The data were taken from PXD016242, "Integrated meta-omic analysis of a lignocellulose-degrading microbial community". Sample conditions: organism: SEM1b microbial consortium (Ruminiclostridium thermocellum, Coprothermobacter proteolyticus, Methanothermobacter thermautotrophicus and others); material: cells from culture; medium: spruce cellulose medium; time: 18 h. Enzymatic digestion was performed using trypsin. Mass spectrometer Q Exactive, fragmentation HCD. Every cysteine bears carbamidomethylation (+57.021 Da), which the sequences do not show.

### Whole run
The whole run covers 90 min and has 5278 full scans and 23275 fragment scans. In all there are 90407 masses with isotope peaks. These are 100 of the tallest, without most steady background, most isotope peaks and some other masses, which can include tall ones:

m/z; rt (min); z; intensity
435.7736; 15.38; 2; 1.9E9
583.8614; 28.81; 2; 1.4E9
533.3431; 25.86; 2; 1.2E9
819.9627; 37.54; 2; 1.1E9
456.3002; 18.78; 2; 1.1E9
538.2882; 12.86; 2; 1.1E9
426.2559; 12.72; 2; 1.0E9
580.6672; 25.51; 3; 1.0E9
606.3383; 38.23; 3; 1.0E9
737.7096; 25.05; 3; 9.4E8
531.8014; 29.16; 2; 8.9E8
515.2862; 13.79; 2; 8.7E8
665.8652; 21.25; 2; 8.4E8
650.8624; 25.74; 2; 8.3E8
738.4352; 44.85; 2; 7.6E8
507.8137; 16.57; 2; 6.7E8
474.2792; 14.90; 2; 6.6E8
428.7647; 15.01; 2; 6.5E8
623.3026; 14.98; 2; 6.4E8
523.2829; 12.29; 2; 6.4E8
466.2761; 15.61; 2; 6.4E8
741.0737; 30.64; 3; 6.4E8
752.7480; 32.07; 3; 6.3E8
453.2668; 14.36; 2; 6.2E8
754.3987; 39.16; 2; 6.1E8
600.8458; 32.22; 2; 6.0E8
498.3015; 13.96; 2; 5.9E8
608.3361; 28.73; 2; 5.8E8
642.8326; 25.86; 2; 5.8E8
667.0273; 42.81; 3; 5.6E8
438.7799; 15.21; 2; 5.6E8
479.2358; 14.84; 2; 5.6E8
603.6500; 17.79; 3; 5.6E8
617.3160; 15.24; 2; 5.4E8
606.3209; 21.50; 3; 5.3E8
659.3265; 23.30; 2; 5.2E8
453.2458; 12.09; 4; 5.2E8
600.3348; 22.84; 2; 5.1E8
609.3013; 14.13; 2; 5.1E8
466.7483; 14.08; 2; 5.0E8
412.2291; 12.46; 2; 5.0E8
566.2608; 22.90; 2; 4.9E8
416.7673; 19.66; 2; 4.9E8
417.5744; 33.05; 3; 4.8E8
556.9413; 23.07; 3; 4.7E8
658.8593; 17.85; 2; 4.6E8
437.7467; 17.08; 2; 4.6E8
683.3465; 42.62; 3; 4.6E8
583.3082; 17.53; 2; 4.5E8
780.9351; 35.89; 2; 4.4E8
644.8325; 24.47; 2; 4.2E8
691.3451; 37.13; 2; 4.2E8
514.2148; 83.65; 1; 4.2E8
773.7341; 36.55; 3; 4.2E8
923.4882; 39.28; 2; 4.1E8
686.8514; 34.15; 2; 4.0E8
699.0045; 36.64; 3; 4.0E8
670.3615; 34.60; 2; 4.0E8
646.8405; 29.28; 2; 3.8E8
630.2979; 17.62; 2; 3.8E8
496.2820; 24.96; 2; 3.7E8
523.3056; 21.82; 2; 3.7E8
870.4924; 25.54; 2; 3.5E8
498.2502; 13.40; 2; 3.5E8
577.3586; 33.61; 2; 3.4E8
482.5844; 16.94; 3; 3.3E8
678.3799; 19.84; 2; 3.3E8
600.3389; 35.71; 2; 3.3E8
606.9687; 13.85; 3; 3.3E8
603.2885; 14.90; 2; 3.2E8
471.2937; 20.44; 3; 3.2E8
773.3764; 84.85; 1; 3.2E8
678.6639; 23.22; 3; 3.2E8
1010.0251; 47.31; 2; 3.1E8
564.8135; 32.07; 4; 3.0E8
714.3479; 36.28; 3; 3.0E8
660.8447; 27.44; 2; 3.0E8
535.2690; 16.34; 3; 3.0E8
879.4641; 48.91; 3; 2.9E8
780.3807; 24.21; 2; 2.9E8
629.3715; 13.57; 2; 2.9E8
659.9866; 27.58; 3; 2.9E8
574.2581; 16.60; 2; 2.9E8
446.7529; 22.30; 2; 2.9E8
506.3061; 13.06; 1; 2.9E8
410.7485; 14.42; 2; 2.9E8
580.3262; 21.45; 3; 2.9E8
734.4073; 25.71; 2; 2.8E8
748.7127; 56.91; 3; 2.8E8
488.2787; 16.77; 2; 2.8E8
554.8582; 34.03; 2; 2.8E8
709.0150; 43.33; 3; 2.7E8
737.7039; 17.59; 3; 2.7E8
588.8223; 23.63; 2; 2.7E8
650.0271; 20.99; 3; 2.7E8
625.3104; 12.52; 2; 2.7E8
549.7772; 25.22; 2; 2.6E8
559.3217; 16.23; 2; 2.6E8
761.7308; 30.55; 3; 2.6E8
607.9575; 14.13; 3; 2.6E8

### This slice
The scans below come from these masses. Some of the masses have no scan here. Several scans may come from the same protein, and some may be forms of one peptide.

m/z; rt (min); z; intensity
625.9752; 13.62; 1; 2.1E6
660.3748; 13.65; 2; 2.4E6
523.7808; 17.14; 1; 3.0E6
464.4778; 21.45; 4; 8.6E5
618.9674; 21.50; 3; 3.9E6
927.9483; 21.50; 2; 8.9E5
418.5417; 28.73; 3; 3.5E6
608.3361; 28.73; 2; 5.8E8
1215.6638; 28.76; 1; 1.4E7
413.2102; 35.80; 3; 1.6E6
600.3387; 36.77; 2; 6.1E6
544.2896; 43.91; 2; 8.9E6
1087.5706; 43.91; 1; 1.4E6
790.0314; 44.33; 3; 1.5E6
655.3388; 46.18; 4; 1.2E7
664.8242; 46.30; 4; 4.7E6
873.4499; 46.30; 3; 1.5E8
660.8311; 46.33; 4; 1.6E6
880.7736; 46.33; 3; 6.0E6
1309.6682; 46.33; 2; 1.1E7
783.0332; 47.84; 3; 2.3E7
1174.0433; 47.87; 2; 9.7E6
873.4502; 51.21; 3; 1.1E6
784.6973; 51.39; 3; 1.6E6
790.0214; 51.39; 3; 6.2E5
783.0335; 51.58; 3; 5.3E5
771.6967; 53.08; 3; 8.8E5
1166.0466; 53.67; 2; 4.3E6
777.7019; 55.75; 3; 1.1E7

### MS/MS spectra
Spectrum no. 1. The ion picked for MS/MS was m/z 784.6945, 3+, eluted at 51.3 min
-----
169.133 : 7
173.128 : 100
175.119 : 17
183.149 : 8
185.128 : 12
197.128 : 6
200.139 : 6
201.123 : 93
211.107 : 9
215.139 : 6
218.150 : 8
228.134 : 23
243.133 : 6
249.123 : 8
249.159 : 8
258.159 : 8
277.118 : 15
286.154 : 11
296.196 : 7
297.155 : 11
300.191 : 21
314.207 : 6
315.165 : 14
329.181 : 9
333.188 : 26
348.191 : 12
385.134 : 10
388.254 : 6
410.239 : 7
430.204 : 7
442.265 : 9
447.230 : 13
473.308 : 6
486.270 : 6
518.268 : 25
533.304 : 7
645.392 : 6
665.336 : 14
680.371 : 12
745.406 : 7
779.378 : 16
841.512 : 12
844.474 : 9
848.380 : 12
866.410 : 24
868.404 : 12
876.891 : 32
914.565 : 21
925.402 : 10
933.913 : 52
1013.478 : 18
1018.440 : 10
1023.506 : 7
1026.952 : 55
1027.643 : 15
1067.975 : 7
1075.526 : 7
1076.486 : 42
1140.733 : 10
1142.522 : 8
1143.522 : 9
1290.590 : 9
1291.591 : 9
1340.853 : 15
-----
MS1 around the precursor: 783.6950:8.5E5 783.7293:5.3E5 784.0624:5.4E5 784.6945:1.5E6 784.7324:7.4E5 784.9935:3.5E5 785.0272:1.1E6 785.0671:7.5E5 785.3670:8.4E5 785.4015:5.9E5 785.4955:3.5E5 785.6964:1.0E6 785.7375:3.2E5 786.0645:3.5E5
Peaks accounted for: a2 173.128, y1 175.119, b2 201.123, VW-CO internal 258.159, VW internal 286.154, b3 300.191, y3 333.188, y4-NH3 430.204, y4 447.230, b4 486.270, y5 518.268, y6 665.336, y7 779.378, y15²⁺ 848.380, y8 866.410, b8-NH3 868.404, y16²⁺ 876.891, y17-NH3²⁺ 925.402, y17²⁺ 933.913, y9 1013.478, y18-NH3²⁺ 1018.440, b10-H2O 1023.506, y18²⁺ 1026.952, y19-NH3²⁺ 1067.975, y19²⁺ 1076.486
Plausible peptides:
* TVVWNGPMGVFEFSNFANGTR, carrying a sodium ion in place of a proton (+21.982 Da) at an undetermined site, 90%
Protein: Phosphoglycerate kinase (pgk, A3DBQ0, Acetivibrio thermocellus)

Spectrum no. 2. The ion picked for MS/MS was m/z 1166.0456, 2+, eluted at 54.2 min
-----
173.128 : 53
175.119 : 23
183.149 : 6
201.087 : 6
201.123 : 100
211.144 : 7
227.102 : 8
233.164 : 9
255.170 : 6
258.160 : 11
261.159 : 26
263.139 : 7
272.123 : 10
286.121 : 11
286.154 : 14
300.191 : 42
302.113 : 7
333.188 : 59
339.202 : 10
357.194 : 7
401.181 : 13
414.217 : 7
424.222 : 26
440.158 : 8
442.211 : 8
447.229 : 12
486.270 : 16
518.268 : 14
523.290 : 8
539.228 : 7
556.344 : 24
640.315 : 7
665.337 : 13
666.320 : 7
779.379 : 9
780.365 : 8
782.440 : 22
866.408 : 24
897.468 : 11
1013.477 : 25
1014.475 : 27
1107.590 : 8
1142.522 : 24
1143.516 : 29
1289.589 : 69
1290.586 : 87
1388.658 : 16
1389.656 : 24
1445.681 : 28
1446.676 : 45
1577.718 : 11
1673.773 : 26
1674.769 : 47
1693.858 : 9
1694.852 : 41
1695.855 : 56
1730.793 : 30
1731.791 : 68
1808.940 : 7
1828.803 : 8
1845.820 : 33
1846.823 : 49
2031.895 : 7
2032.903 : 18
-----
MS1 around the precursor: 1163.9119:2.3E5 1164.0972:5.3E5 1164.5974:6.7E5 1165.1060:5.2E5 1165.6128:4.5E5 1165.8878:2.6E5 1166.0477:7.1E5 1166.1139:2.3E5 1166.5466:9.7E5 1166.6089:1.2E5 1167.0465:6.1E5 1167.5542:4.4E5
Compared with scan 1, the neutral mass is about 20.99 Da lighter. The peaks in common include scan 1's y1, y3, y4, y5, y6, y7, y8 and y9.
Peaks accounted for: a2 173.128, y1 175.119, b2 201.123, VW-CO internal 258.160, GPM internal 286.121, VW internal 286.154, b3 300.191, WN[+0.9840] internal 302.113, y3 333.188, VWN[+0.9840] internal 401.181, y4 447.229, b4 486.270, y5 518.268, b6-H2O 640.315, y6 665.337, y7 779.379, y8 866.408, y9 1013.477, y9 iso1 1014.475, y10 1142.522, y10 iso1 1143.516, y11 1289.589, y11 iso1 1290.586, y12 1388.658, y12 iso1 1389.656, y13 1445.681, y13 iso1 1446.676, y15 1673.773, y15 iso1 1674.769, y16 1730.793, y17-NH3 1828.803, y17 1845.820, y17 iso1 1846.823, y18 2031.895
Plausible peptides:
* TVVWN[+0.9840]GPMGVFEFSNFANGTR, 95%
Protein: Phosphoglycerate kinase (pgk, A3DBQ0, Acetivibrio thermocellus)

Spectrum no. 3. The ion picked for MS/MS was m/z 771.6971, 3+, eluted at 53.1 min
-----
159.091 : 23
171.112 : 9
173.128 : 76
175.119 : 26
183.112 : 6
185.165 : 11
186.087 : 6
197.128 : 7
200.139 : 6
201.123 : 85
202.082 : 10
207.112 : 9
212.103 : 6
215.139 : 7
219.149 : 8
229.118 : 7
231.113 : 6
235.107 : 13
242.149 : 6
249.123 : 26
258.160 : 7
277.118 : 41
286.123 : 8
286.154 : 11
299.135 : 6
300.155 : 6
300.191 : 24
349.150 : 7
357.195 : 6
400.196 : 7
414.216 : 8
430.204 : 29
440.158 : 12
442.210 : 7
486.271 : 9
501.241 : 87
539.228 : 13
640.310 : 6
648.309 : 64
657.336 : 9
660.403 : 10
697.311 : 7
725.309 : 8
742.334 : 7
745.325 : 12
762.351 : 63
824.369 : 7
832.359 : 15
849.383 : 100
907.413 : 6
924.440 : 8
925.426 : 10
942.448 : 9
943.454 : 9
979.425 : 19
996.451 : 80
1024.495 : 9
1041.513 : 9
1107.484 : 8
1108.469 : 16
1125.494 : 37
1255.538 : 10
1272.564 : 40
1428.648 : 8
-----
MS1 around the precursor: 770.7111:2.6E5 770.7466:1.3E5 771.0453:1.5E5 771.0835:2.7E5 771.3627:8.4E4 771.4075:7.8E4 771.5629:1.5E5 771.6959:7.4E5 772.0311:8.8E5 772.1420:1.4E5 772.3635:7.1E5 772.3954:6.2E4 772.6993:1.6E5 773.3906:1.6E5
Compared with scan 2, this peptide measures about 18.01 Da lighter. Shared peaks include that scan's b2, b3, b4 and y1.
Peaks accounted for: Imm-W 159.091, a2 173.128, y1 175.119, b2-H2O 183.112, b2 201.123, SN internal 202.082, FS-CO internal 207.112, FS internal 235.107, FE-CO internal 249.123, VW-CO internal 258.160, FE internal 277.118, GPM internal 286.123, VW internal 286.154, b3 300.191, FSN internal 349.150, VWN internal 400.196, y4 430.204, b4 486.271, y5 501.241, b6-NH3 640.310, y6 648.309, b6 657.336, y7-NH3 745.325, y7 762.351, y8-NH3 832.359, y8 849.383, b9-H2O 924.440, b9-NH3 925.426, b9 942.448, b9 iso1 943.454, y9-NH3 979.425, y9 996.451, b10-NH3 1024.495, b10 1041.513, y10-H2O 1107.484, y10-NH3 1108.469, y10 1125.494, y11-NH3 1255.538, y11 1272.564, y13 1428.648
Plausible peptides:
* TVVWNGPMGVFEFSNFAN[-17.0265]GTR, 65%
Protein: Phosphoglycerate kinase (pgk, A3DBQ0, Acetivibrio thermocellus), if the peptide is right

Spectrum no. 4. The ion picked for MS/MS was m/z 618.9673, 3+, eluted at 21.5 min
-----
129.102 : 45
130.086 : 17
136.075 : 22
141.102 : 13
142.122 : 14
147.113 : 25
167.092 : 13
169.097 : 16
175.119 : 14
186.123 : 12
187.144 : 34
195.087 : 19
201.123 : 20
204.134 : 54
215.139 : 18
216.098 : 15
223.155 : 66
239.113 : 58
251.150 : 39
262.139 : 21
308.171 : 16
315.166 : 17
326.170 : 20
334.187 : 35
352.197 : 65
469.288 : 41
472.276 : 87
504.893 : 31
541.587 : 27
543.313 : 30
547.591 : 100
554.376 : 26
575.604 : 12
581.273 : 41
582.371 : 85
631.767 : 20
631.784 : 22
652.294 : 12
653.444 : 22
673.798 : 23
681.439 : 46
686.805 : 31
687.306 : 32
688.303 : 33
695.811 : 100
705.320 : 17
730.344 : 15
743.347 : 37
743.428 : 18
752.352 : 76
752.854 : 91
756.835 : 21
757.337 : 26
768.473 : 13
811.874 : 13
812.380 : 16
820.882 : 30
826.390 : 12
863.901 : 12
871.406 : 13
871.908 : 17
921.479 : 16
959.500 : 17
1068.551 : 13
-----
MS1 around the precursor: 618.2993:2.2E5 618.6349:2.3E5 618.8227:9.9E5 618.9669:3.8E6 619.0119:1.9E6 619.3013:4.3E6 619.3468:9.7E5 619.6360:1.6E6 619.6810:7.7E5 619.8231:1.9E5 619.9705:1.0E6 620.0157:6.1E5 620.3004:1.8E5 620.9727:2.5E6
Peaks accounted for: y1-H2O 129.102, y1-NH3 130.086, y1 147.113, y3²⁺ 167.092, y2-H2O 186.123, a2 187.144, y2 204.134, b2 215.139, TGG internal 216.098, y3-H2O 315.166, b3-H2O 334.187, b3 352.197, y16³⁺ 547.591, y17³⁺ 581.273, b13²⁺ 631.784, y13²⁺ 652.294, y14-H2O²⁺ 686.805, y14-H2O²⁺ iso1 687.306, y14²⁺ 695.811, b14²⁺ 705.320, y15-H2O²⁺ 743.347, y15²⁺ 752.352, b15-H2O²⁺ 752.854, y16-H2O²⁺ 811.874, y16-H2O²⁺ iso1 812.380, y16²⁺ 820.882, b16²⁺ 826.390, y17²⁺ 871.406, y17²⁺ iso1 871.908
Plausible peptides:
* ITHISTGGGASLEFLEGK with a calcium ion in place of two protons (+37.947 Da); the site is not settled, 90%
Protein: Phosphoglycerate kinase (pgk, A3DBQ0, Acetivibrio thermocellus)

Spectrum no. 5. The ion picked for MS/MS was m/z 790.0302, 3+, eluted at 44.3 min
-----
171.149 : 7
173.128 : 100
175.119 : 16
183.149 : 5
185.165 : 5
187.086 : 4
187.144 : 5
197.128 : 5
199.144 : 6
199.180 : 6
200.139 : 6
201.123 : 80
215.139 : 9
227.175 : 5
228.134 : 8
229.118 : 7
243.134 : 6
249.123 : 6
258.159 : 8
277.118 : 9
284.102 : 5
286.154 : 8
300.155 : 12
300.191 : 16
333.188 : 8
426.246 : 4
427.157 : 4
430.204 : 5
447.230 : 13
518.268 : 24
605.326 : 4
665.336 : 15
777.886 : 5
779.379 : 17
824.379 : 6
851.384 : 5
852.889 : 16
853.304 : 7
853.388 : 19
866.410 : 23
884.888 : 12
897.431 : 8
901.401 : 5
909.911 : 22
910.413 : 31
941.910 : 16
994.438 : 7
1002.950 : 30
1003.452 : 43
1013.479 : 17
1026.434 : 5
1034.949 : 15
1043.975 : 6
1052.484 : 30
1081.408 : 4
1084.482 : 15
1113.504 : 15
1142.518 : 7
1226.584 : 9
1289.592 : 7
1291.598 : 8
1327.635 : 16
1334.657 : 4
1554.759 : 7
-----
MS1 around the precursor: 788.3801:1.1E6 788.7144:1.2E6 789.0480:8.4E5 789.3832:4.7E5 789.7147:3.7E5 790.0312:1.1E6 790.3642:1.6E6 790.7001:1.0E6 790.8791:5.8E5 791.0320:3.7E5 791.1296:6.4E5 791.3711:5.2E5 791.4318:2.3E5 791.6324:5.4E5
Peaks accounted for: none
Plausible peptides: none found

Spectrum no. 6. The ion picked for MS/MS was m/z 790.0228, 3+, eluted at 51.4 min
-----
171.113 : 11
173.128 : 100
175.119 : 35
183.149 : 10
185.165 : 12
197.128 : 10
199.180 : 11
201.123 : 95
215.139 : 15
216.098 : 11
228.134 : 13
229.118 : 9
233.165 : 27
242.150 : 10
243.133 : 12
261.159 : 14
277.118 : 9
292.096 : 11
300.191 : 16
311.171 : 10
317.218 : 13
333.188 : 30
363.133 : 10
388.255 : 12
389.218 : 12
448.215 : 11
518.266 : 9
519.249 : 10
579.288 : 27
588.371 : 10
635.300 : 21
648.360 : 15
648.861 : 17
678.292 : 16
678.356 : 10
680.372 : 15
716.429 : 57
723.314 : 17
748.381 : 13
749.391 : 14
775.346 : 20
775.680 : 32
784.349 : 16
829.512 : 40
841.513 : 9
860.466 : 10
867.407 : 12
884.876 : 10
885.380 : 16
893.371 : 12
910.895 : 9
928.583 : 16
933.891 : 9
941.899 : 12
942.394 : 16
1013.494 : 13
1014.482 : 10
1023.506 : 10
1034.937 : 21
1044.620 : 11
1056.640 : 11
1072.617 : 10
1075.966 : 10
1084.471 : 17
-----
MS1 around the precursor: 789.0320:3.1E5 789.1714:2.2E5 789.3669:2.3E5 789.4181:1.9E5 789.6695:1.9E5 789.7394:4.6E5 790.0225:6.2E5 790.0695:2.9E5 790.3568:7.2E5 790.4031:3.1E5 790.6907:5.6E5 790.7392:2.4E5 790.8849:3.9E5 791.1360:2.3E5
Peaks accounted for: a2 173.128, y1 175.119, b2 201.123, b3 300.191, y3 333.188, y5 518.266, y19³⁺ 723.314, prec-NH3³⁺ 784.349, y16²⁺ 884.876, y16²⁺ iso1 885.380, y17²⁺ 941.899, y17²⁺ iso1 942.394, b10-H2O 1023.506, y18²⁺ 1034.937, y19-NH3²⁺ 1075.966, y19²⁺ 1084.471
Plausible peptides:
* TVVWNGPMGVFEFSNFANGTR, carrying a calcium ion in place of two protons (+37.947 Da) at an undetermined site, 40%
Protein: Phosphoglycerate kinase (pgk, A3DBQ0, Acetivibrio thermocellus), if the peptide is right

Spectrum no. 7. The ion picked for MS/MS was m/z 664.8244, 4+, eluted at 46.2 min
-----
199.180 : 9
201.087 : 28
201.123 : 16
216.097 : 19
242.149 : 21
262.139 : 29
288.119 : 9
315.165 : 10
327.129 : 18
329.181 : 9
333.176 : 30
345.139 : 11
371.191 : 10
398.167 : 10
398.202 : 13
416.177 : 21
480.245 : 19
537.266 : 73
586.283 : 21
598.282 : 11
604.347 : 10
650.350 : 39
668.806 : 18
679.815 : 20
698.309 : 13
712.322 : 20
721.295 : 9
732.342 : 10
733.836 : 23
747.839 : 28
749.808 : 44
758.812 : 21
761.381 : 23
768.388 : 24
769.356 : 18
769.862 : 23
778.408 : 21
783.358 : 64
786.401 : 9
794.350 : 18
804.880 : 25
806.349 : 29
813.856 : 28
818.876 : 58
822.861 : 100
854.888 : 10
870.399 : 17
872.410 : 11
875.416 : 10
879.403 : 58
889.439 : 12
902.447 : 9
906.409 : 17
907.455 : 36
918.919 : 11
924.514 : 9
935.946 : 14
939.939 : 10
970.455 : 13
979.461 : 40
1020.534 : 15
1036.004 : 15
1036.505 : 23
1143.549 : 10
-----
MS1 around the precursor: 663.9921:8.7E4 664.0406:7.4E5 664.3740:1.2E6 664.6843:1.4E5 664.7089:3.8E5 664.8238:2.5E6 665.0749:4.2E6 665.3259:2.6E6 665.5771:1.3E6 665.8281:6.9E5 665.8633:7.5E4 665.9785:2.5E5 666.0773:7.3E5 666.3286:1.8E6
Peaks accounted for: AE internal 201.087, IS internal 201.123, SGA internal 216.097, b3 242.149, y2 262.139, AES internal 288.119, y3-H2O 315.165, SGAI internal 329.181, y3 333.176, AESG internal 345.139, b4 371.191, y4 480.245, y5 537.266, b7 586.283, y6 650.350, y7-NH3 761.381, b9-H2O 768.388, y7 778.408, b9 786.401, y16²⁺ 794.350, y17-H2O²⁺ 813.856, y17²⁺ 822.861, y18-H2O²⁺ 870.399, y18²⁺ 879.403, y8-H2O 889.439, y8 907.455, y19²⁺ 935.946, y20-H2O²⁺ 970.455, y20²⁺ 979.461, y9 1020.534, y21²⁺ 1036.004, y21²⁺ iso1 1036.505, y24²⁺ 1143.549
Plausible peptides:
* AVAESGAISIIGGGDSAAAIEQLGFADK, carrying a calcium ion in place of two protons (+37.947 Da) at an undetermined site, 90%
Protein: Phosphoglycerate kinase (pgk, A3DBQ0, Acetivibrio thermocellus)

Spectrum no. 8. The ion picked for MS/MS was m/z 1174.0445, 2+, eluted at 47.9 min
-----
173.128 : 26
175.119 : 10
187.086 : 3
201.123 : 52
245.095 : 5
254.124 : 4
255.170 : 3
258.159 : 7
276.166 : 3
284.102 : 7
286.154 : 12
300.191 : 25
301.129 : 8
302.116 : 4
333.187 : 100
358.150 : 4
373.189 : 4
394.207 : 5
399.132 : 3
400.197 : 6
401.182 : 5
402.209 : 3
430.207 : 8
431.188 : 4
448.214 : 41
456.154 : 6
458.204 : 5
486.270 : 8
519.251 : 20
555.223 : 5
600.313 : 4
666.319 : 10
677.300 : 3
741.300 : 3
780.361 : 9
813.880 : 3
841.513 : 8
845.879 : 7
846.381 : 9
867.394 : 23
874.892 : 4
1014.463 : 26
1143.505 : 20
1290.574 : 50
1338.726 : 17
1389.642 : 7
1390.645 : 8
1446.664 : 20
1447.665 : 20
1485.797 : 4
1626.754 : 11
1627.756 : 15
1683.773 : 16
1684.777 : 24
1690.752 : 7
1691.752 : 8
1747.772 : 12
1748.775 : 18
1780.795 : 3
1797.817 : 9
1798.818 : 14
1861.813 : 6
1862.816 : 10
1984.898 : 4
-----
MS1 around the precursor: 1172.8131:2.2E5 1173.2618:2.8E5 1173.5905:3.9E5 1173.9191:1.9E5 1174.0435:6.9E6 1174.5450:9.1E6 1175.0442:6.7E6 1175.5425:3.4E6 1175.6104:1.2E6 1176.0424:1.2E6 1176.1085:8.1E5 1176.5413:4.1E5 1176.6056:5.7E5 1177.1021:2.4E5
Against scan 2, this peptide measures about 16.00 Da heavier. Recurring here: scan 2's b2, b3, b4, y1 and y3. Moved by the same mass: that scan's y17 to 1861.813.
Peaks accounted for: a2 173.128, y1 175.119, b2 201.123, PM[+15.9949] internal 245.095, VW-CO internal 258.159, y2 276.166, VW internal 286.154, b3 300.191, WN internal 301.129, GPM[+15.9949] internal 302.116, y3 333.187, WNG internal 358.150, VWN internal 400.197, PM[+15.9949]GV internal 401.182, y4-H2O 430.207, y4-NH3 431.188, y4 448.214, b4 486.270, y5 519.251, b5 600.313, y6 666.319, y7 780.361, y15-CH4SO²⁺ 813.880, y15²⁺ 845.879, y15²⁺ iso1 846.381, y8 867.394, y9 1014.463, y10 1143.505, y11 1290.574, y12 1389.642, y12 iso1 1390.645, y13 1446.664, y13 iso1 1447.665, y15-CH4SO 1626.754, y15-CH4SO iso1 1627.756, y16-CH4SO 1683.773, y16-CH4SO iso1 1684.777, y15 1690.752, y15 iso1 1691.752, y16 1747.772, y16 iso1 1748.775, y17-CH4SO 1797.817, y17-CH4SO iso1 1798.818, y17 1861.813, y17 iso1 1862.816
Plausible peptides:
* TVVWNGPM[+15.9949]GVFEFSNFAN[+0.9840]GTR, 98%
Protein: Phosphoglycerate kinase (pgk, A3DBQ0, Acetivibrio thermocellus)

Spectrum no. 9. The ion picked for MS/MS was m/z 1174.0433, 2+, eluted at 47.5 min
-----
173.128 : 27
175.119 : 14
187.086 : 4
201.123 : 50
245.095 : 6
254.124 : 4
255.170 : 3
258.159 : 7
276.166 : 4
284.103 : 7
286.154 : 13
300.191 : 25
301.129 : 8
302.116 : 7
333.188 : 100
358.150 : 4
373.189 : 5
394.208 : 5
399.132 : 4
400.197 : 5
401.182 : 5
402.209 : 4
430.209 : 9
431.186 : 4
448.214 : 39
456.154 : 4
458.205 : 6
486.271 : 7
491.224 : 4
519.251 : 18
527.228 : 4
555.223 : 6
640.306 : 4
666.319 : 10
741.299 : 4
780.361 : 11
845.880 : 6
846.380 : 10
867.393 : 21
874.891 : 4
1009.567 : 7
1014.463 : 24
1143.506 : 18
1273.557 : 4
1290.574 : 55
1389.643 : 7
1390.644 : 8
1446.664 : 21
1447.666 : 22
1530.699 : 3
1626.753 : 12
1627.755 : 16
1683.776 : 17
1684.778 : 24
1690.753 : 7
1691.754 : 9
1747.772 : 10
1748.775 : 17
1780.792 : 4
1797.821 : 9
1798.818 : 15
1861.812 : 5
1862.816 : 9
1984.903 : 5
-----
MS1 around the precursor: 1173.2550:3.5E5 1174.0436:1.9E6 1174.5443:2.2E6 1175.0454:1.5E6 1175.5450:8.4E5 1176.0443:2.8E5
Same precursor as scan 8 and at about the same time. The peaks in common include scan 8's y10, y11, y12, y13, y15, y15²⁺, y16 and y17.
Peaks accounted for: a2 173.128, y1 175.119, b2 201.123, PM[+15.9949] internal 245.095, y2-H2O 258.159, y2 276.166, VW internal 286.154, b3 300.191, WN internal 301.129, GPM[+15.9949] internal 302.116, y3 333.188, WNG internal 358.150, VWN internal 400.197, PM[+15.9949]GV internal 401.182, y4-NH3 431.186, y4 448.214, b4 486.271, y5 519.251, b6-NH3 640.306, y6 666.319, y7 780.361, y15²⁺ 845.880, y15²⁺ iso1 846.380, y8 867.393, y9 1014.463, y10 1143.506, y11-NH3 1273.557, y11 1290.574, y12 1389.643, y12 iso1 1390.644, y13 1446.664, y13 iso1 1447.666, y15-CH4SO 1626.753, y15-CH4SO iso1 1627.755, y16-CH4SO 1683.776, y16-CH4SO iso1 1684.778, y15 1690.753, y15 iso1 1691.754, y16 1747.772, y16 iso1 1748.775, y17-CH4SO 1797.821, y17-CH4SO iso1 1798.818, y17 1861.812, y17 iso1 1862.816
Plausible peptides:
* TVVWNGPM[+15.9949]GVFEFSNFAN[+0.9840]GTR, 98%
Protein: Phosphoglycerate kinase (pgk, A3DBQ0, Acetivibrio thermocellus)

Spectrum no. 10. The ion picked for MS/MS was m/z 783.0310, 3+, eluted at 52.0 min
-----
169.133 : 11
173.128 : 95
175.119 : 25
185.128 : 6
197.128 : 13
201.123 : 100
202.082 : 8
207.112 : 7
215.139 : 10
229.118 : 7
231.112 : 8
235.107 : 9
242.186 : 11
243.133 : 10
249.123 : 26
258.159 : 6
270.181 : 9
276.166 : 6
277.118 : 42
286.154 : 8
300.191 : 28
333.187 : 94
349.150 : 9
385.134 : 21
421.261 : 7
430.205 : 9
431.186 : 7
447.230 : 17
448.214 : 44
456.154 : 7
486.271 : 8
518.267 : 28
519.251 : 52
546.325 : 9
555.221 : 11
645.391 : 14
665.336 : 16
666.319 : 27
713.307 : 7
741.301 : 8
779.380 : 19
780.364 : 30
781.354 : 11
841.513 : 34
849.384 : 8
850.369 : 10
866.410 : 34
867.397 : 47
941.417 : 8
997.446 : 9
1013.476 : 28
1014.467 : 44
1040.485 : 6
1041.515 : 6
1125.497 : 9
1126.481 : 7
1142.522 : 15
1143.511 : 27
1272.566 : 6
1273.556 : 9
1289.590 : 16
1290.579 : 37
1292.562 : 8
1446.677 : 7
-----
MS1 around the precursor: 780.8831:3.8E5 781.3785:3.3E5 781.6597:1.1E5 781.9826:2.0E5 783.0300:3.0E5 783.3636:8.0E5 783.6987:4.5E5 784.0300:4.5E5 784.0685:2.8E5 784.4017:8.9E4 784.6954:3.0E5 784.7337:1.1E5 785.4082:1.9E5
The same neutral mass as scan 9, in a different charge state, but 4 min later. Shared peaks include that scan's y5, y6, y7, y8, y9, y10, y11 and y13.
Peaks accounted for: a2 173.128, y1 175.119, b2 201.123, SN internal 202.082, FS-CO internal 207.112, FS internal 235.107, FE-CO internal 249.123, y2-H2O 258.159, y2 276.166, FE internal 277.118, VW internal 286.154, b3 300.191, y3 333.187, FSN internal 349.150, y4-H2O 430.205, y4-NH3 431.186, y4 448.214, b4 486.271, y5 519.251, y6 666.319, y7 780.364, y8-H2O 849.384, y8-NH3 850.369, y8 867.397, b9-NH3 941.417, y9-NH3 997.446, y9 1014.467, b10-NH3 1040.485, y10-H2O 1125.497, y10-NH3 1126.481, y10 1143.511, y11-H2O 1272.566, y11-NH3 1273.556, y11 1290.579, y13 1446.677
Plausible peptides:
* TVVWNGPM[+15.9949]GVFEFSNFAN[+0.9840]GTR, 85%
Protein: Phosphoglycerate kinase (pgk, A3DBQ0, Acetivibrio thermocellus)

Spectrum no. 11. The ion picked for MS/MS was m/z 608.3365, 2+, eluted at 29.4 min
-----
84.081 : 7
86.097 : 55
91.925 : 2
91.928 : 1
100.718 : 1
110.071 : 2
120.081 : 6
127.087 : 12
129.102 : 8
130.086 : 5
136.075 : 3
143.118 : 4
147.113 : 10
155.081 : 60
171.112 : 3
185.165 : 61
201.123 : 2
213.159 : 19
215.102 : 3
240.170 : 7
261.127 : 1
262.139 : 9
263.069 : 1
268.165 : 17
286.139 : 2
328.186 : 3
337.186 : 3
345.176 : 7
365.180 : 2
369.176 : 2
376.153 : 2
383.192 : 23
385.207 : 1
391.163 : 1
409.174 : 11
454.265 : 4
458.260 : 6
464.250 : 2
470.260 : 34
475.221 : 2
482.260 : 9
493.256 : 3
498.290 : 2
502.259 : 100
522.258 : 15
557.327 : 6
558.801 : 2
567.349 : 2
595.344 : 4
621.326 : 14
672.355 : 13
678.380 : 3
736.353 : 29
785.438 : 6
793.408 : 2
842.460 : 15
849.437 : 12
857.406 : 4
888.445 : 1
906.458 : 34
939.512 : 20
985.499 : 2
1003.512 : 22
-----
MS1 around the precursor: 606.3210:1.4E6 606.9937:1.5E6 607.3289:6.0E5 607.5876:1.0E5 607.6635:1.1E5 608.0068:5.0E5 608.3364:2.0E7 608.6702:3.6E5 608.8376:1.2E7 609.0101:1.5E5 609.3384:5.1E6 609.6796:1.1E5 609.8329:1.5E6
Peaks accounted for: Imm-K-NH3 84.081, Imm-L/I 86.097, PG-CO internal 127.087, y1-H2O 129.102, y1-NH3 130.086, GI-CO internal 143.118, y1 147.113, PG internal 155.081, GI internal 171.112, a2 185.165, b2 213.159, DV internal 215.102, LM[+15.9949] internal 261.127, y2 262.139, M[+15.9949]D internal 263.069, LPG internal 268.165, GID internal 286.139, IDV internal 328.186, y3-CH4SO 345.176, LM[+15.9949]D internal 376.153, PGID internal 383.192, GIDV internal 385.207, y3-H2O 391.163, y3 409.174, y4-CH4SO 458.260, y9-CH4SO²⁺ 470.260, DVLM[+15.9949] internal 475.221, PGIDV internal 482.260, y9-H2O²⁺ 493.256, y9²⁺ 502.259, y4 522.258, y5-CH4SO 557.327, y10²⁺ 558.801, a6 567.349, b6 595.344, y5 621.326, y6-CH4SO 672.355, y6 736.353, y7-CH4SO 785.438, y8-CH4SO 842.460, y7 849.437, y8-H2O 888.445, y8 906.458, y9-CH4SO 939.512, y9-H2O 985.499, y9 1003.512
Plausible peptides:
* VLPGIDVLM[+15.9949]DK, 99%
Protein: Phosphoglycerate kinase (pgk, A3DBQ0, Acetivibrio thermocellus)

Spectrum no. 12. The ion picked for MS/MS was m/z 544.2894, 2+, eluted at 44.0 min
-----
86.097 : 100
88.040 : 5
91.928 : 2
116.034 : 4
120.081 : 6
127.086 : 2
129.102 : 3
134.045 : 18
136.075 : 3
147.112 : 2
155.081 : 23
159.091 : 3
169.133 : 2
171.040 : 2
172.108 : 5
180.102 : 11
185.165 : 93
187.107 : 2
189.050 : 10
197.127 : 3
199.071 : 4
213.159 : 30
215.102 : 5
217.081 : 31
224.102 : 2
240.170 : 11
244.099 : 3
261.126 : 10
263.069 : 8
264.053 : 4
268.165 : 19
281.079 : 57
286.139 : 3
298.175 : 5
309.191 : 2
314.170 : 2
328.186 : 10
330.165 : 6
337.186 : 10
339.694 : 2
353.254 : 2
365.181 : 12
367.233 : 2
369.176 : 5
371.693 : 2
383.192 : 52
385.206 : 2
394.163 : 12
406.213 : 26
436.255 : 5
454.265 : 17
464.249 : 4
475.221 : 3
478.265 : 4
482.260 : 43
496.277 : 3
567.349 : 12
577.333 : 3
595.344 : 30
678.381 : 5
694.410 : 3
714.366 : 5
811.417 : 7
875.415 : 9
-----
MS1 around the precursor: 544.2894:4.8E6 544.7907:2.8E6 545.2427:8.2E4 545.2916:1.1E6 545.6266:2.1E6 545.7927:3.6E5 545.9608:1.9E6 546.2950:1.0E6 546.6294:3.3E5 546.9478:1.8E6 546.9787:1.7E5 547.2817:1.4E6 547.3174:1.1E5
Relative to scan 11, this peptide measures about 128.09 Da lighter. Shared peaks include that scan's b2 and b6. Moved by the same mass: that scan's y2 to 134.045 (y1 here), y3 to 281.079 (y2 here), y4 to 394.163 (y3 here), y9 to 875.415 (y8 here).
Peaks accounted for: Imm-L/I 86.097, Imm-D 88.040, y1-H2O 116.034, PG-CO internal 127.086, y1 134.045, PG internal 155.081, a2 185.165, DV-CO internal 187.107, b2 213.159, DV internal 215.102, y2-CH4SO 217.081, LM[+15.9949] internal 261.126, y2-H2O 263.069, LPG internal 268.165, y2 281.079, GID internal 286.139, IDV internal 328.186, y3-CH4SO 330.165, b4 367.233, PGID internal 383.192, GIDV internal 385.206, y3 394.163, y4-H2O 475.221, PGIDV internal 482.260, a6 567.349, b6-H2O 577.333, b6 595.344, b7 694.410, y7-CH4SO 714.366, y8-CH4SO 811.417, y8 875.415
Plausible peptides:
* VLPGIDVLM[+15.9949]D, 90%
* VLPGDIVLM[+15.9949]D, 10%
These differ by one swap of neighbours.
Protein: Phosphoglycerate kinase (pgk, A3DBQ0, Acetivibrio thermocellus)

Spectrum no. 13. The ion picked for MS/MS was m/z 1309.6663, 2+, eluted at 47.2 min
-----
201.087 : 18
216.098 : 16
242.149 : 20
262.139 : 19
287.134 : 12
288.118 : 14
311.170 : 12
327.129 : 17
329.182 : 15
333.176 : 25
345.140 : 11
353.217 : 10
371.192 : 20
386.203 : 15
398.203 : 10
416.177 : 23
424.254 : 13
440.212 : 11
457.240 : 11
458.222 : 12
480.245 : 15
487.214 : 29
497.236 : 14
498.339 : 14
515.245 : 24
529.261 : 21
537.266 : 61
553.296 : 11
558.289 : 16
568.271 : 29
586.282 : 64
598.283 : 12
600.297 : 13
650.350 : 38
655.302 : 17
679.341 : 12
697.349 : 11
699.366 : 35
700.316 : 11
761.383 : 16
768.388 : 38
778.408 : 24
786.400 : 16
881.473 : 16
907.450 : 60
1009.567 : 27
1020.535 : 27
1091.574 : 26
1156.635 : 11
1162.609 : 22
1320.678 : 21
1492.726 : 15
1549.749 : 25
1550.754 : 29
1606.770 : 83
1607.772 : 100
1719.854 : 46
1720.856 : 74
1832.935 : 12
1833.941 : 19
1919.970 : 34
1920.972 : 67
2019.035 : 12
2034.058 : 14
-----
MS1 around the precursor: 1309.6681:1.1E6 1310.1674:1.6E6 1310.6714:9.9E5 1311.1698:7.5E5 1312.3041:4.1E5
Compared with scan 7, the neutral mass is about 37.95 Da lighter. The peaks in common include scan 7's y2, y3, y4, y5, y6, y7, y8 and y9.
Peaks accounted for: AE internal 201.087, SGA internal 216.098, b3 242.149, y2 262.139, AES internal 288.118, SGAI internal 329.182, y3 333.176, AESG internal 345.140, b4 371.192, b5-H2O 440.212, b5 458.222, y4 480.245, b6-H2O 497.236, b6 515.245, y5 537.266, a7 558.289, b7-H2O 568.271, b7 586.282, y6 650.350, b8 699.366, y7-NH3 761.383, b9-H2O 768.388, y7 778.408, b9 786.400, b10-H2O 881.473, y8 907.450, y9 1020.535, y10 1091.574, y11 1162.609, y13 1320.678, y15 1492.726, y16 1549.749, y16 iso1 1550.754, y17 1606.770, y17 iso1 1607.772, y18 1719.854, y18 iso1 1720.856, y19 1832.935, y19 iso1 1833.941, y20 1919.970, y20 iso1 1920.972
Plausible peptides:
* AVAESGAISIIGGGDSAAAIEQLGFADK, 99%
Protein: Phosphoglycerate kinase (pgk, A3DBQ0, Acetivibrio thermocellus)

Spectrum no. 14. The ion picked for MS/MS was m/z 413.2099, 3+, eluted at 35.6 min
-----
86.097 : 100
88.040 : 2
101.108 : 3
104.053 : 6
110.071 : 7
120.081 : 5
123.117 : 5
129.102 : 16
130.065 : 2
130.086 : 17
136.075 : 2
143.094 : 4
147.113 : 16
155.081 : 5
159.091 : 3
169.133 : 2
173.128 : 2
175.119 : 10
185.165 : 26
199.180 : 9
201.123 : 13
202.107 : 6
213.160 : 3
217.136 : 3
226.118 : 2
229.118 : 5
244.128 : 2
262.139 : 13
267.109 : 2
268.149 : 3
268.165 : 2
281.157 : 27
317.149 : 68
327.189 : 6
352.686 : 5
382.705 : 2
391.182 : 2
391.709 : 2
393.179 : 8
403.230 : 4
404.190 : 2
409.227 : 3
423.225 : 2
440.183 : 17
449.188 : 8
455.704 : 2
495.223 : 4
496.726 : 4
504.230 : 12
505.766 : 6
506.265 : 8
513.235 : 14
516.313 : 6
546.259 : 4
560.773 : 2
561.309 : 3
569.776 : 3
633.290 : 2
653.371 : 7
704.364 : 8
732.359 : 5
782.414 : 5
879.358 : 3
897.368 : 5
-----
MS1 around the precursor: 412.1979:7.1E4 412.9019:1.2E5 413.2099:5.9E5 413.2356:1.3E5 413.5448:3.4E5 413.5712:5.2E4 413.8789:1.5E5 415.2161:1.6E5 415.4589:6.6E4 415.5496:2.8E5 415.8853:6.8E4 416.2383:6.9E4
Relative to scan 11, this peptide measures about 21.95 Da heavier. Recurring here: scan 11's b2, y1 and y2. Moved by the same mass, divided by the ion's charge: scan 11's y9²⁺ to 513.235, y10²⁺ to 569.776.
Peaks accounted for: Imm-L/I 86.097, Imm-D 88.040, Imm-K 101.108, Imm-M 104.053, y1-H2O 129.102, y1-NH3 130.086, y1 147.113, PG internal 155.081, a2 185.165, b2 213.160, y2-H2O 244.128, y2 262.139, LPG internal 268.165, y3 393.179, y8-H2O²⁺ 455.704, y9-H2O²⁺ 504.230, y4 506.265, y9²⁺ 513.235, y10-H2O²⁺ 560.773, y10²⁺ 569.776, b6 633.290, a7 704.364, b7 732.359
Plausible peptides:
* VLPGIDVLMDK, carrying a calcium ion in place of two protons (+37.947 Da) at an undetermined site, 90%
Protein: Phosphoglycerate kinase (pgk, A3DBQ0, Acetivibrio thermocellus)

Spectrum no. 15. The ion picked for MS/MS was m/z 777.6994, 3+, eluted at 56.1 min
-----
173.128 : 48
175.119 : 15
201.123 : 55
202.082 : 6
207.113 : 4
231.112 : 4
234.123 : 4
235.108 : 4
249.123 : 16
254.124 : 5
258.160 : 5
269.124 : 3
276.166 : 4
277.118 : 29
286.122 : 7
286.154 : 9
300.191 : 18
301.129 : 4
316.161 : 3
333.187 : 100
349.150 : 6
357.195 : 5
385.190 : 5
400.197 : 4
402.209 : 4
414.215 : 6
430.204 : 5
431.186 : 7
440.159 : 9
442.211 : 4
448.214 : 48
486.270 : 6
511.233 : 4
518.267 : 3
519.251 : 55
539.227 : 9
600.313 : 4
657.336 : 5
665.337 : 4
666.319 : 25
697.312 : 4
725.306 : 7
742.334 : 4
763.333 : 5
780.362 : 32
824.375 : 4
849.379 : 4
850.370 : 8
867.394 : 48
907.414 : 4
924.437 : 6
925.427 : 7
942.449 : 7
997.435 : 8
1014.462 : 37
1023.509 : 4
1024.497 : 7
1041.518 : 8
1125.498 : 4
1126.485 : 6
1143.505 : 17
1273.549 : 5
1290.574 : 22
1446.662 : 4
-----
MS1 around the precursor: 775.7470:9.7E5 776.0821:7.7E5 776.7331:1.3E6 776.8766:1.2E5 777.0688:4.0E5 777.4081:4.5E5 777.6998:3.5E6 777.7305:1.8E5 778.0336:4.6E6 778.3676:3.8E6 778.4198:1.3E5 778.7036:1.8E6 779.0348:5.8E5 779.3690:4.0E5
Same neutral mass as scan 2, in a different charge state, but 2 min later. A modification may sit on another residue here, which would move the fragments between the two sites. Shared peaks include scan 2's b2, b3, b4, y1 and y3.
Peaks accounted for: a2 173.128, y1 175.119, b2 201.123, SN internal 202.082, FS-CO internal 207.113, FS internal 235.108, FE-CO internal 249.123, VW-CO internal 258.160, NGP internal 269.124, y2 276.166, FE internal 277.118, GPM internal 286.122, VW internal 286.154, b3 300.191, WN internal 301.129, y3-NH3 316.161, y3 333.187, FSN internal 349.150, PMGV internal 385.190, VWN internal 400.197, y4-H2O 430.204, y4-NH3 431.186, y4 448.214, b4 486.270, y5 519.251, b5 600.313, b6 657.336, y6 666.319, y7-NH3 763.333, y7 780.362, y8-H2O 849.379, y8-NH3 850.370, y8 867.394, b9-H2O 924.437, b9-NH3 925.427, b9 942.449, y9-NH3 997.435, y9 1014.462, b10-H2O 1023.509, b10-NH3 1024.497, b10 1041.518, y10-H2O 1125.498, y10-NH3 1126.485, y10 1143.505, y11-NH3 1273.549, y11 1290.574, y13 1446.662
Plausible peptides:
* TVVWNGPMGVFEFSNFAN[+0.9840]GTR, 99%
Protein: Phosphoglycerate kinase (pgk, A3DBQ0, Acetivibrio thermocellus)

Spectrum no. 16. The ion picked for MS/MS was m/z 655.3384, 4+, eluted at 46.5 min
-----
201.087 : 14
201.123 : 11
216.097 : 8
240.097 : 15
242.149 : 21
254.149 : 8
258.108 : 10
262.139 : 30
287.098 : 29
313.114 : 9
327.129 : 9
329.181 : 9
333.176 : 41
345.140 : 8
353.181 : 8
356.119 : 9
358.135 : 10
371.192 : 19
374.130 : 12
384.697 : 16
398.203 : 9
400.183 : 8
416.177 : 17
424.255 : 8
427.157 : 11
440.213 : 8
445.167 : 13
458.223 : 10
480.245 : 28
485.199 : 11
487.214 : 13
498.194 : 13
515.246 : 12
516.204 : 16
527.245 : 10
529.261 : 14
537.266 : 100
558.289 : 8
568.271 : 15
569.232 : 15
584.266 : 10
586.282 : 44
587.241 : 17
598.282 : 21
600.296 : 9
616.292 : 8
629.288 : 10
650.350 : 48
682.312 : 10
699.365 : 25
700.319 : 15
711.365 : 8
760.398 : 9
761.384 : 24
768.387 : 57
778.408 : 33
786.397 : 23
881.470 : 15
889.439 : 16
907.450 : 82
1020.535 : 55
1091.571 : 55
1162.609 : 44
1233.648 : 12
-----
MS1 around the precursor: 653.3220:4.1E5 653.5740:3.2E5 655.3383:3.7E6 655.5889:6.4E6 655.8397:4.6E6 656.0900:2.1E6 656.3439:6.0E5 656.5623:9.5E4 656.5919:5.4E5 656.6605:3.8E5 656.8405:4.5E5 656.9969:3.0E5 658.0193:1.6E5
The same neutral mass as scan 13, in a different charge state. Shared peaks include scan 13's y4, y5, y6, y7, y8, y9, y10 and y11.
Peaks accounted for: AE internal 201.087, IS internal 201.123, SGA internal 216.097, EQ-H2O internal 240.097, b3 242.149, EQ internal 258.108, y2 262.139, GGGD internal 287.098, SGAI internal 329.181, y3 333.176, AESG internal 345.140, b4-H2O 353.181, b4 371.192, b5-H2O 440.213, b5 458.223, y4 480.245, b6 515.246, y5 537.266, a7 558.289, b7-H2O 568.271, b7 586.282, y6 650.350, b8 699.365, y7-H2O 760.398, y7-NH3 761.384, b9-H2O 768.387, y7 778.408, b9 786.397, b10-H2O 881.470, y8-H2O 889.439, y8 907.450, y9 1020.535, y10 1091.571, y11 1162.609, y12 1233.648
Plausible peptides:
* AVAESGAISIIGGGDSAAAIEQLGFADK, 99%
Protein: Phosphoglycerate kinase (pgk, A3DBQ0, Acetivibrio thermocellus)

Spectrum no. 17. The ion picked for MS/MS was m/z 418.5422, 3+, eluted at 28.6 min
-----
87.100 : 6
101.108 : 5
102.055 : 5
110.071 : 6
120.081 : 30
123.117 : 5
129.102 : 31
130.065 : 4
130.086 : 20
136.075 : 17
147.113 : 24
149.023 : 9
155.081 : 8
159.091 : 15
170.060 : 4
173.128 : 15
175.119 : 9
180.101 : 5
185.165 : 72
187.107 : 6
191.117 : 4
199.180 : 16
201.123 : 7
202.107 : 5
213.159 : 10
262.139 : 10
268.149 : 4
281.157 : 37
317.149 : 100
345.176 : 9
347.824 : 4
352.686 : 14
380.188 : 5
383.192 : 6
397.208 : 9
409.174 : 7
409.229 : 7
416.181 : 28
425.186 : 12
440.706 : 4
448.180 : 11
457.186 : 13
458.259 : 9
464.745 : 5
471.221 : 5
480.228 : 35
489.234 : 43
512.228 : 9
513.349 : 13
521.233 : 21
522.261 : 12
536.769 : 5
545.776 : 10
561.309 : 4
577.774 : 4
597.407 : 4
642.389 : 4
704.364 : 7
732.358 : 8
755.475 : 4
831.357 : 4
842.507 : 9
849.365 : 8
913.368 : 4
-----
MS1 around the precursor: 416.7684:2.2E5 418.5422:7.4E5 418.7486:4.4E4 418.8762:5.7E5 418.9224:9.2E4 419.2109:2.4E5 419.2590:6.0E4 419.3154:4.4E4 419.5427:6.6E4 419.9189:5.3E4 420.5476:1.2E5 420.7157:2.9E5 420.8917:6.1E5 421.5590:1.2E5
Against scan 14, the neutral mass is about 16.00 Da heavier. Shared peaks include that scan's b2, b7, y1 and y2. Moved by the same mass, divided by the ion's charge: scan 14's y3 to 409.174, y4 to 522.261, y9²⁺ to 521.233, y10²⁺ to 577.774.
Peaks accounted for: Imm-K 101.108, y1-H2O 129.102, y1-NH3 130.086, y1 147.113, a2 185.165, b2 213.159, y2 262.139, y3-CH4SO 345.176, y9³⁺ 347.824, prec-CH4SO³⁺ 397.208, y3 409.174, y4-CH4SO 458.259, y9-CH4SO²⁺ 489.234, y9-H2O²⁺ 512.228, y9²⁺ 521.233, y4 522.261, y10-CH4SO²⁺ 545.776, y10²⁺ 577.774, a7 704.364, b7 732.358
Plausible peptides:
* VLPGIDVLM[+15.9949]DK with a calcium ion in place of two protons (+37.947 Da); the site is not settled, 90%
Protein: Phosphoglycerate kinase (pgk, A3DBQ0, Acetivibrio thermocellus)

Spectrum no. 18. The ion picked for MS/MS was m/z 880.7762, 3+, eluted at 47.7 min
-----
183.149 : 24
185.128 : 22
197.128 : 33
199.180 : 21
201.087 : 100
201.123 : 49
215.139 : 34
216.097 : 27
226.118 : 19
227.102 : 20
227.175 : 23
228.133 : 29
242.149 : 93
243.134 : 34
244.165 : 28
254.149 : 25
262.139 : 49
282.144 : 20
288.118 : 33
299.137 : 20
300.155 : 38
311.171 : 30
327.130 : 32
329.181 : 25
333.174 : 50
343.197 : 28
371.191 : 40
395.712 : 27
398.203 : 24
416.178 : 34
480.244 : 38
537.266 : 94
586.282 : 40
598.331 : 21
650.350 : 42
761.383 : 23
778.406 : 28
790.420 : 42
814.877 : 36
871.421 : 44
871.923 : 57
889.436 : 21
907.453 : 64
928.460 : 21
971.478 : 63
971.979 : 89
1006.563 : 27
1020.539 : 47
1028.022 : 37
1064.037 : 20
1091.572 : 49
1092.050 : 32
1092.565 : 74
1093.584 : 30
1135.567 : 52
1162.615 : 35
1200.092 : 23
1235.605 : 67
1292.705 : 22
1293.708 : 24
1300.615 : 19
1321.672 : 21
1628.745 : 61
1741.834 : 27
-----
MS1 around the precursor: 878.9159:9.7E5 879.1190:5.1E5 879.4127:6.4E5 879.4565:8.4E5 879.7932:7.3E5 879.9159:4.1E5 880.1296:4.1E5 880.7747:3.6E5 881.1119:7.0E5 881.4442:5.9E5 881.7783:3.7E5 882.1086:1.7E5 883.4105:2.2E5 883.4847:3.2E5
Compared with scan 16, the neutral mass is about 21.98 Da heavier. Shared peaks include scan 16's y4, y5, y6, y7, y8, y9, y10 and y11.
Peaks accounted for: AI internal 185.128, II-CO internal 199.180, AE internal 201.087, IS internal 201.123, IE-CO internal 215.139, SGA internal 216.097, II internal 227.175, IGG internal 228.133, b3 242.149, IE internal 243.134, y2 262.139, VAE-H2O internal 282.144, AES internal 288.118, VAE internal 300.155, SGAI internal 329.181, y3 333.174, a4 343.197, b4 371.191, y4 480.244, y5 537.266, b7 586.282, y6 650.350, y7-NH3 761.383, y7 778.406, y17²⁺ 814.877, y18²⁺ 871.421, y18²⁺ iso1 871.923, y8-H2O 889.436, y8 907.453, y20²⁺ 971.478, y20²⁺ iso1 971.979, y9 1020.539, y21²⁺ 1028.022, y10 1091.572, y23²⁺ 1092.050, y24²⁺ 1135.567, y11 1162.615, y25²⁺ 1200.092, y26²⁺ 1235.605, y17 1628.745, y18 1741.834
Plausible peptides:
* AVAESGAISIIGGGDSAAAIEQLGFADK + a sodium ion in place of a proton (+21.982 Da) (site open), 90%
Protein: Phosphoglycerate kinase (pgk, A3DBQ0, Acetivibrio thermocellus)

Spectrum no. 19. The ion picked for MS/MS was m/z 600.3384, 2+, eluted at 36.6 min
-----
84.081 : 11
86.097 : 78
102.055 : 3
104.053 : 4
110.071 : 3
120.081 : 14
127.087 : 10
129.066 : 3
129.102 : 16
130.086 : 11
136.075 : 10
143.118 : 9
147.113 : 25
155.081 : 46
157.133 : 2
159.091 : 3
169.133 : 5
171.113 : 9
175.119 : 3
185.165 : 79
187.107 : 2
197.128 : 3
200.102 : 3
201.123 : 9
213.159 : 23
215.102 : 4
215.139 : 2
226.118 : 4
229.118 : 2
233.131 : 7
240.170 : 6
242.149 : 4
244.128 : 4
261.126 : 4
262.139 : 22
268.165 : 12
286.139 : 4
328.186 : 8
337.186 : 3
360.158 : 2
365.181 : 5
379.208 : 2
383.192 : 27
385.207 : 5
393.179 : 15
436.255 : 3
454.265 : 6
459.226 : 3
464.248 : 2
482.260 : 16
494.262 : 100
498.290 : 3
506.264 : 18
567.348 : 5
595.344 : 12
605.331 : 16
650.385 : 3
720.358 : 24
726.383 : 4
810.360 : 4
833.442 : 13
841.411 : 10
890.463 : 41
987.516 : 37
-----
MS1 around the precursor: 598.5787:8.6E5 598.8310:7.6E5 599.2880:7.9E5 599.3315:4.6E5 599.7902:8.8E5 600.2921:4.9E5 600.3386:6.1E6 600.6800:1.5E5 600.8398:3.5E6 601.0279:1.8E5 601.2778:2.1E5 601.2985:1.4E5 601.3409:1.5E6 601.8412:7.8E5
Against scan 11, the neutral mass is about 16.00 Da lighter. Shared peaks include that scan's b2, b6, y1 and y2. Moved by the same mass: scan 11's y3 to 393.179, y4 to 506.264, y5 to 605.331, y6 to 720.358, y7 to 833.442.
Peaks accounted for: Imm-K-NH3 84.081, Imm-L/I 86.097, Imm-M 104.053, PG-CO internal 127.087, y1-H2O 129.102, y1-NH3 130.086, GI-CO internal 143.118, y1 147.113, PG internal 155.081, GI internal 171.113, a2 185.165, DV-CO internal 187.107, ID-CO internal 201.123, b2 213.159, DV internal 215.102, ID internal 229.118, y2-H2O 244.128, y2 262.139, LPG internal 268.165, GID internal 286.139, IDV internal 328.186, LMD internal 360.158, PGID internal 383.192, GIDV internal 385.207, y3 393.179, DVLM internal 459.226, PGIDV internal 482.260, y9²⁺ 494.262, y4 506.264, a6 567.348, b6 595.344, y5 605.331, y6 720.358, y7 833.442, y8 890.463, y9 987.516
Plausible peptides:
* VLPGIDVLMDK, 99%
Protein: Phosphoglycerate kinase (pgk, A3DBQ0, Acetivibrio thermocellus)

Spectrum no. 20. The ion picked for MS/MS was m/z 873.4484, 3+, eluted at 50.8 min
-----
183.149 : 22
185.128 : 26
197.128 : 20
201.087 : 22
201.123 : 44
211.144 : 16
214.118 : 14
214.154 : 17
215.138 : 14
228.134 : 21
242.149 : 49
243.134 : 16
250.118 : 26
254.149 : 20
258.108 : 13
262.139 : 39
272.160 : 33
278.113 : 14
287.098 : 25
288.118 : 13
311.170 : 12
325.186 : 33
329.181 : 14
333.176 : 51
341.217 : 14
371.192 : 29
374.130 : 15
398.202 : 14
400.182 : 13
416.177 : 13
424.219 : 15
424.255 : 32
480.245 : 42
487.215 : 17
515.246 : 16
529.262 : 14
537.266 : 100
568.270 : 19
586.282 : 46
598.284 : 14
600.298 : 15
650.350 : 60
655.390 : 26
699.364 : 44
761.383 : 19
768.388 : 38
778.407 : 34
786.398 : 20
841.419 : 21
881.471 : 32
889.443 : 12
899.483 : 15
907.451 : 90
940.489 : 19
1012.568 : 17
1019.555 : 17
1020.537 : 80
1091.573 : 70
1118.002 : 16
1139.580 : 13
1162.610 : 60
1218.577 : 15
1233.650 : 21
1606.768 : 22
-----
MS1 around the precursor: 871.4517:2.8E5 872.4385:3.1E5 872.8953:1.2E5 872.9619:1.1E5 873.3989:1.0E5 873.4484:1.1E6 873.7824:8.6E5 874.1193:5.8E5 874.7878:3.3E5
Same neutral mass as scan 16, in a different charge state, but 4 min later. The peaks in common include that scan's y5, y6, y7, y8, y9, y10, y11 and y12.
Peaks accounted for: AI internal 185.128, AE internal 201.087, IS internal 201.123, AAA internal 214.118, a3 214.154, IE-CO internal 215.138, IGG internal 228.134, b3 242.149, IE internal 243.134, AIS-H2O internal 254.149, EQ internal 258.108, y2 262.139, AIS internal 272.160, GGGD internal 287.098, AES internal 288.118, SGAI internal 329.181, y3 333.176, IIGG internal 341.217, b4 371.192, y4 480.245, b6 515.246, y5 537.266, b7-H2O 568.270, b7 586.282, y6 650.350, b8 699.364, y7-NH3 761.383, b9-H2O 768.388, y7 778.407, b9 786.398, b10-H2O 881.471, y8-H2O 889.443, b10 899.483, y8 907.451, b11 1012.568, y9 1020.537, y10 1091.573, y11 1162.610, y12 1233.650, y17 1606.768
Plausible peptides:
* AVAESGAISIIGGGDSAAAIEQLGFADK, 99%
Protein: Phosphoglycerate kinase (pgk, A3DBQ0, Acetivibrio thermocellus)

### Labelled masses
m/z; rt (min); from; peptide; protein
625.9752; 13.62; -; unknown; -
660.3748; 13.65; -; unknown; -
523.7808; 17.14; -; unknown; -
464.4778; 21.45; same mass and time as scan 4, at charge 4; ITHISTGGGASLEFLEGK with a calcium ion in place of two protons (+37.947 Da) (unlocalised); pgk
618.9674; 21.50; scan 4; ITHISTGGGASLEFLEGK and a calcium ion in place of two protons (+37.947 Da), position not fixed by the fragments; pgk
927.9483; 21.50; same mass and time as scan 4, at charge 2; ITHISTGGGASLEFLEGK plus a calcium ion in place of two protons (+37.947 Da), site not determined; pgk
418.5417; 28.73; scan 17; VLPGIDVLM[+15.9949]DK with a calcium ion in place of two protons (+37.947 Da); the site is not settled; pgk
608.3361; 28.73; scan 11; VLPGIDVLM[+15.9949]DK; pgk
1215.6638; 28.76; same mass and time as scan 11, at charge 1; VLPGIDVLM[+15.9949]DK; pgk
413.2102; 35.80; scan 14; VLPGIDVLMDK with a calcium ion in place of two protons (+37.947 Da); the site is not settled; pgk
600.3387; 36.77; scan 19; VLPGIDVLMDK; pgk
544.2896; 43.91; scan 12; VLPGIDVLM[+15.9949]D; pgk
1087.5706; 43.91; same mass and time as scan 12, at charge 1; VLPGIDVLM[+15.9949]D; pgk
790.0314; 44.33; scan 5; unknown; -
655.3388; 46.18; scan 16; AVAESGAISIIGGGDSAAAIEQLGFADK; pgk
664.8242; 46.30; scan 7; AVAESGAISIIGGGDSAAAIEQLGFADK plus a calcium ion in place of two protons (+37.947 Da), site not determined; pgk
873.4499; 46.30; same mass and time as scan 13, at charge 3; AVAESGAISIIGGGDSAAAIEQLGFADK; pgk
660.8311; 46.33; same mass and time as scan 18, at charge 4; AVAESGAISIIGGGDSAAAIEQLGFADK with a sodium ion in place of a proton (+21.982 Da); the site is not settled; pgk
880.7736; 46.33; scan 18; AVAESGAISIIGGGDSAAAIEQLGFADK + a sodium ion in place of a proton (+21.982 Da) (site open); pgk
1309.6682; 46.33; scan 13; AVAESGAISIIGGGDSAAAIEQLGFADK; pgk
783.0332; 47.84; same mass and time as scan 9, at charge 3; TVVWNGPM[+15.9949]GVFEFSNFAN[+0.9840]GTR; pgk
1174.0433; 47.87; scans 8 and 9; TVVWNGPM[+15.9949]GVFEFSNFAN[+0.9840]GTR; pgk
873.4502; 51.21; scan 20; AVAESGAISIIGGGDSAAAIEQLGFADK; pgk
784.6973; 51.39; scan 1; TVVWNGPMGVFEFSNFANGTR with a sodium ion in place of a proton (+21.982 Da); the site is not settled; pgk
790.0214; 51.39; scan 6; TVVWNGPMGVFEFSNFANGTR and a calcium ion in place of two protons (+37.947 Da), position not fixed by the fragments (only a guess); pgk, if the peptide is right
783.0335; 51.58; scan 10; TVVWNGPM[+15.9949]GVFEFSNFAN[+0.9840]GTR; pgk
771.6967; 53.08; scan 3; TVVWNGPMGVFEFSNFAN[-17.0265]GTR (uncertain); pgk, if the peptide is right
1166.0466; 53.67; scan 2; TVVWN[+0.9840]GPMGVFEFSNFANGTR; pgk
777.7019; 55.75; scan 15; TVVWNGPMGVFEFSNFAN[+0.9840]GTR; pgk

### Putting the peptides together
- Scans 1, 2, 4, 7, 8, 9, 10, 11, 12, 13, 14, 15, 16, 17, 18, 19 and 20: 5 peptides of Phosphoglycerate kinase (pgk, A3DBQ0, Acetivibrio thermocellus). These scans cover residues 316-336 and 341-397 of its 397 residues. Scans 3 and 6 may belong here too.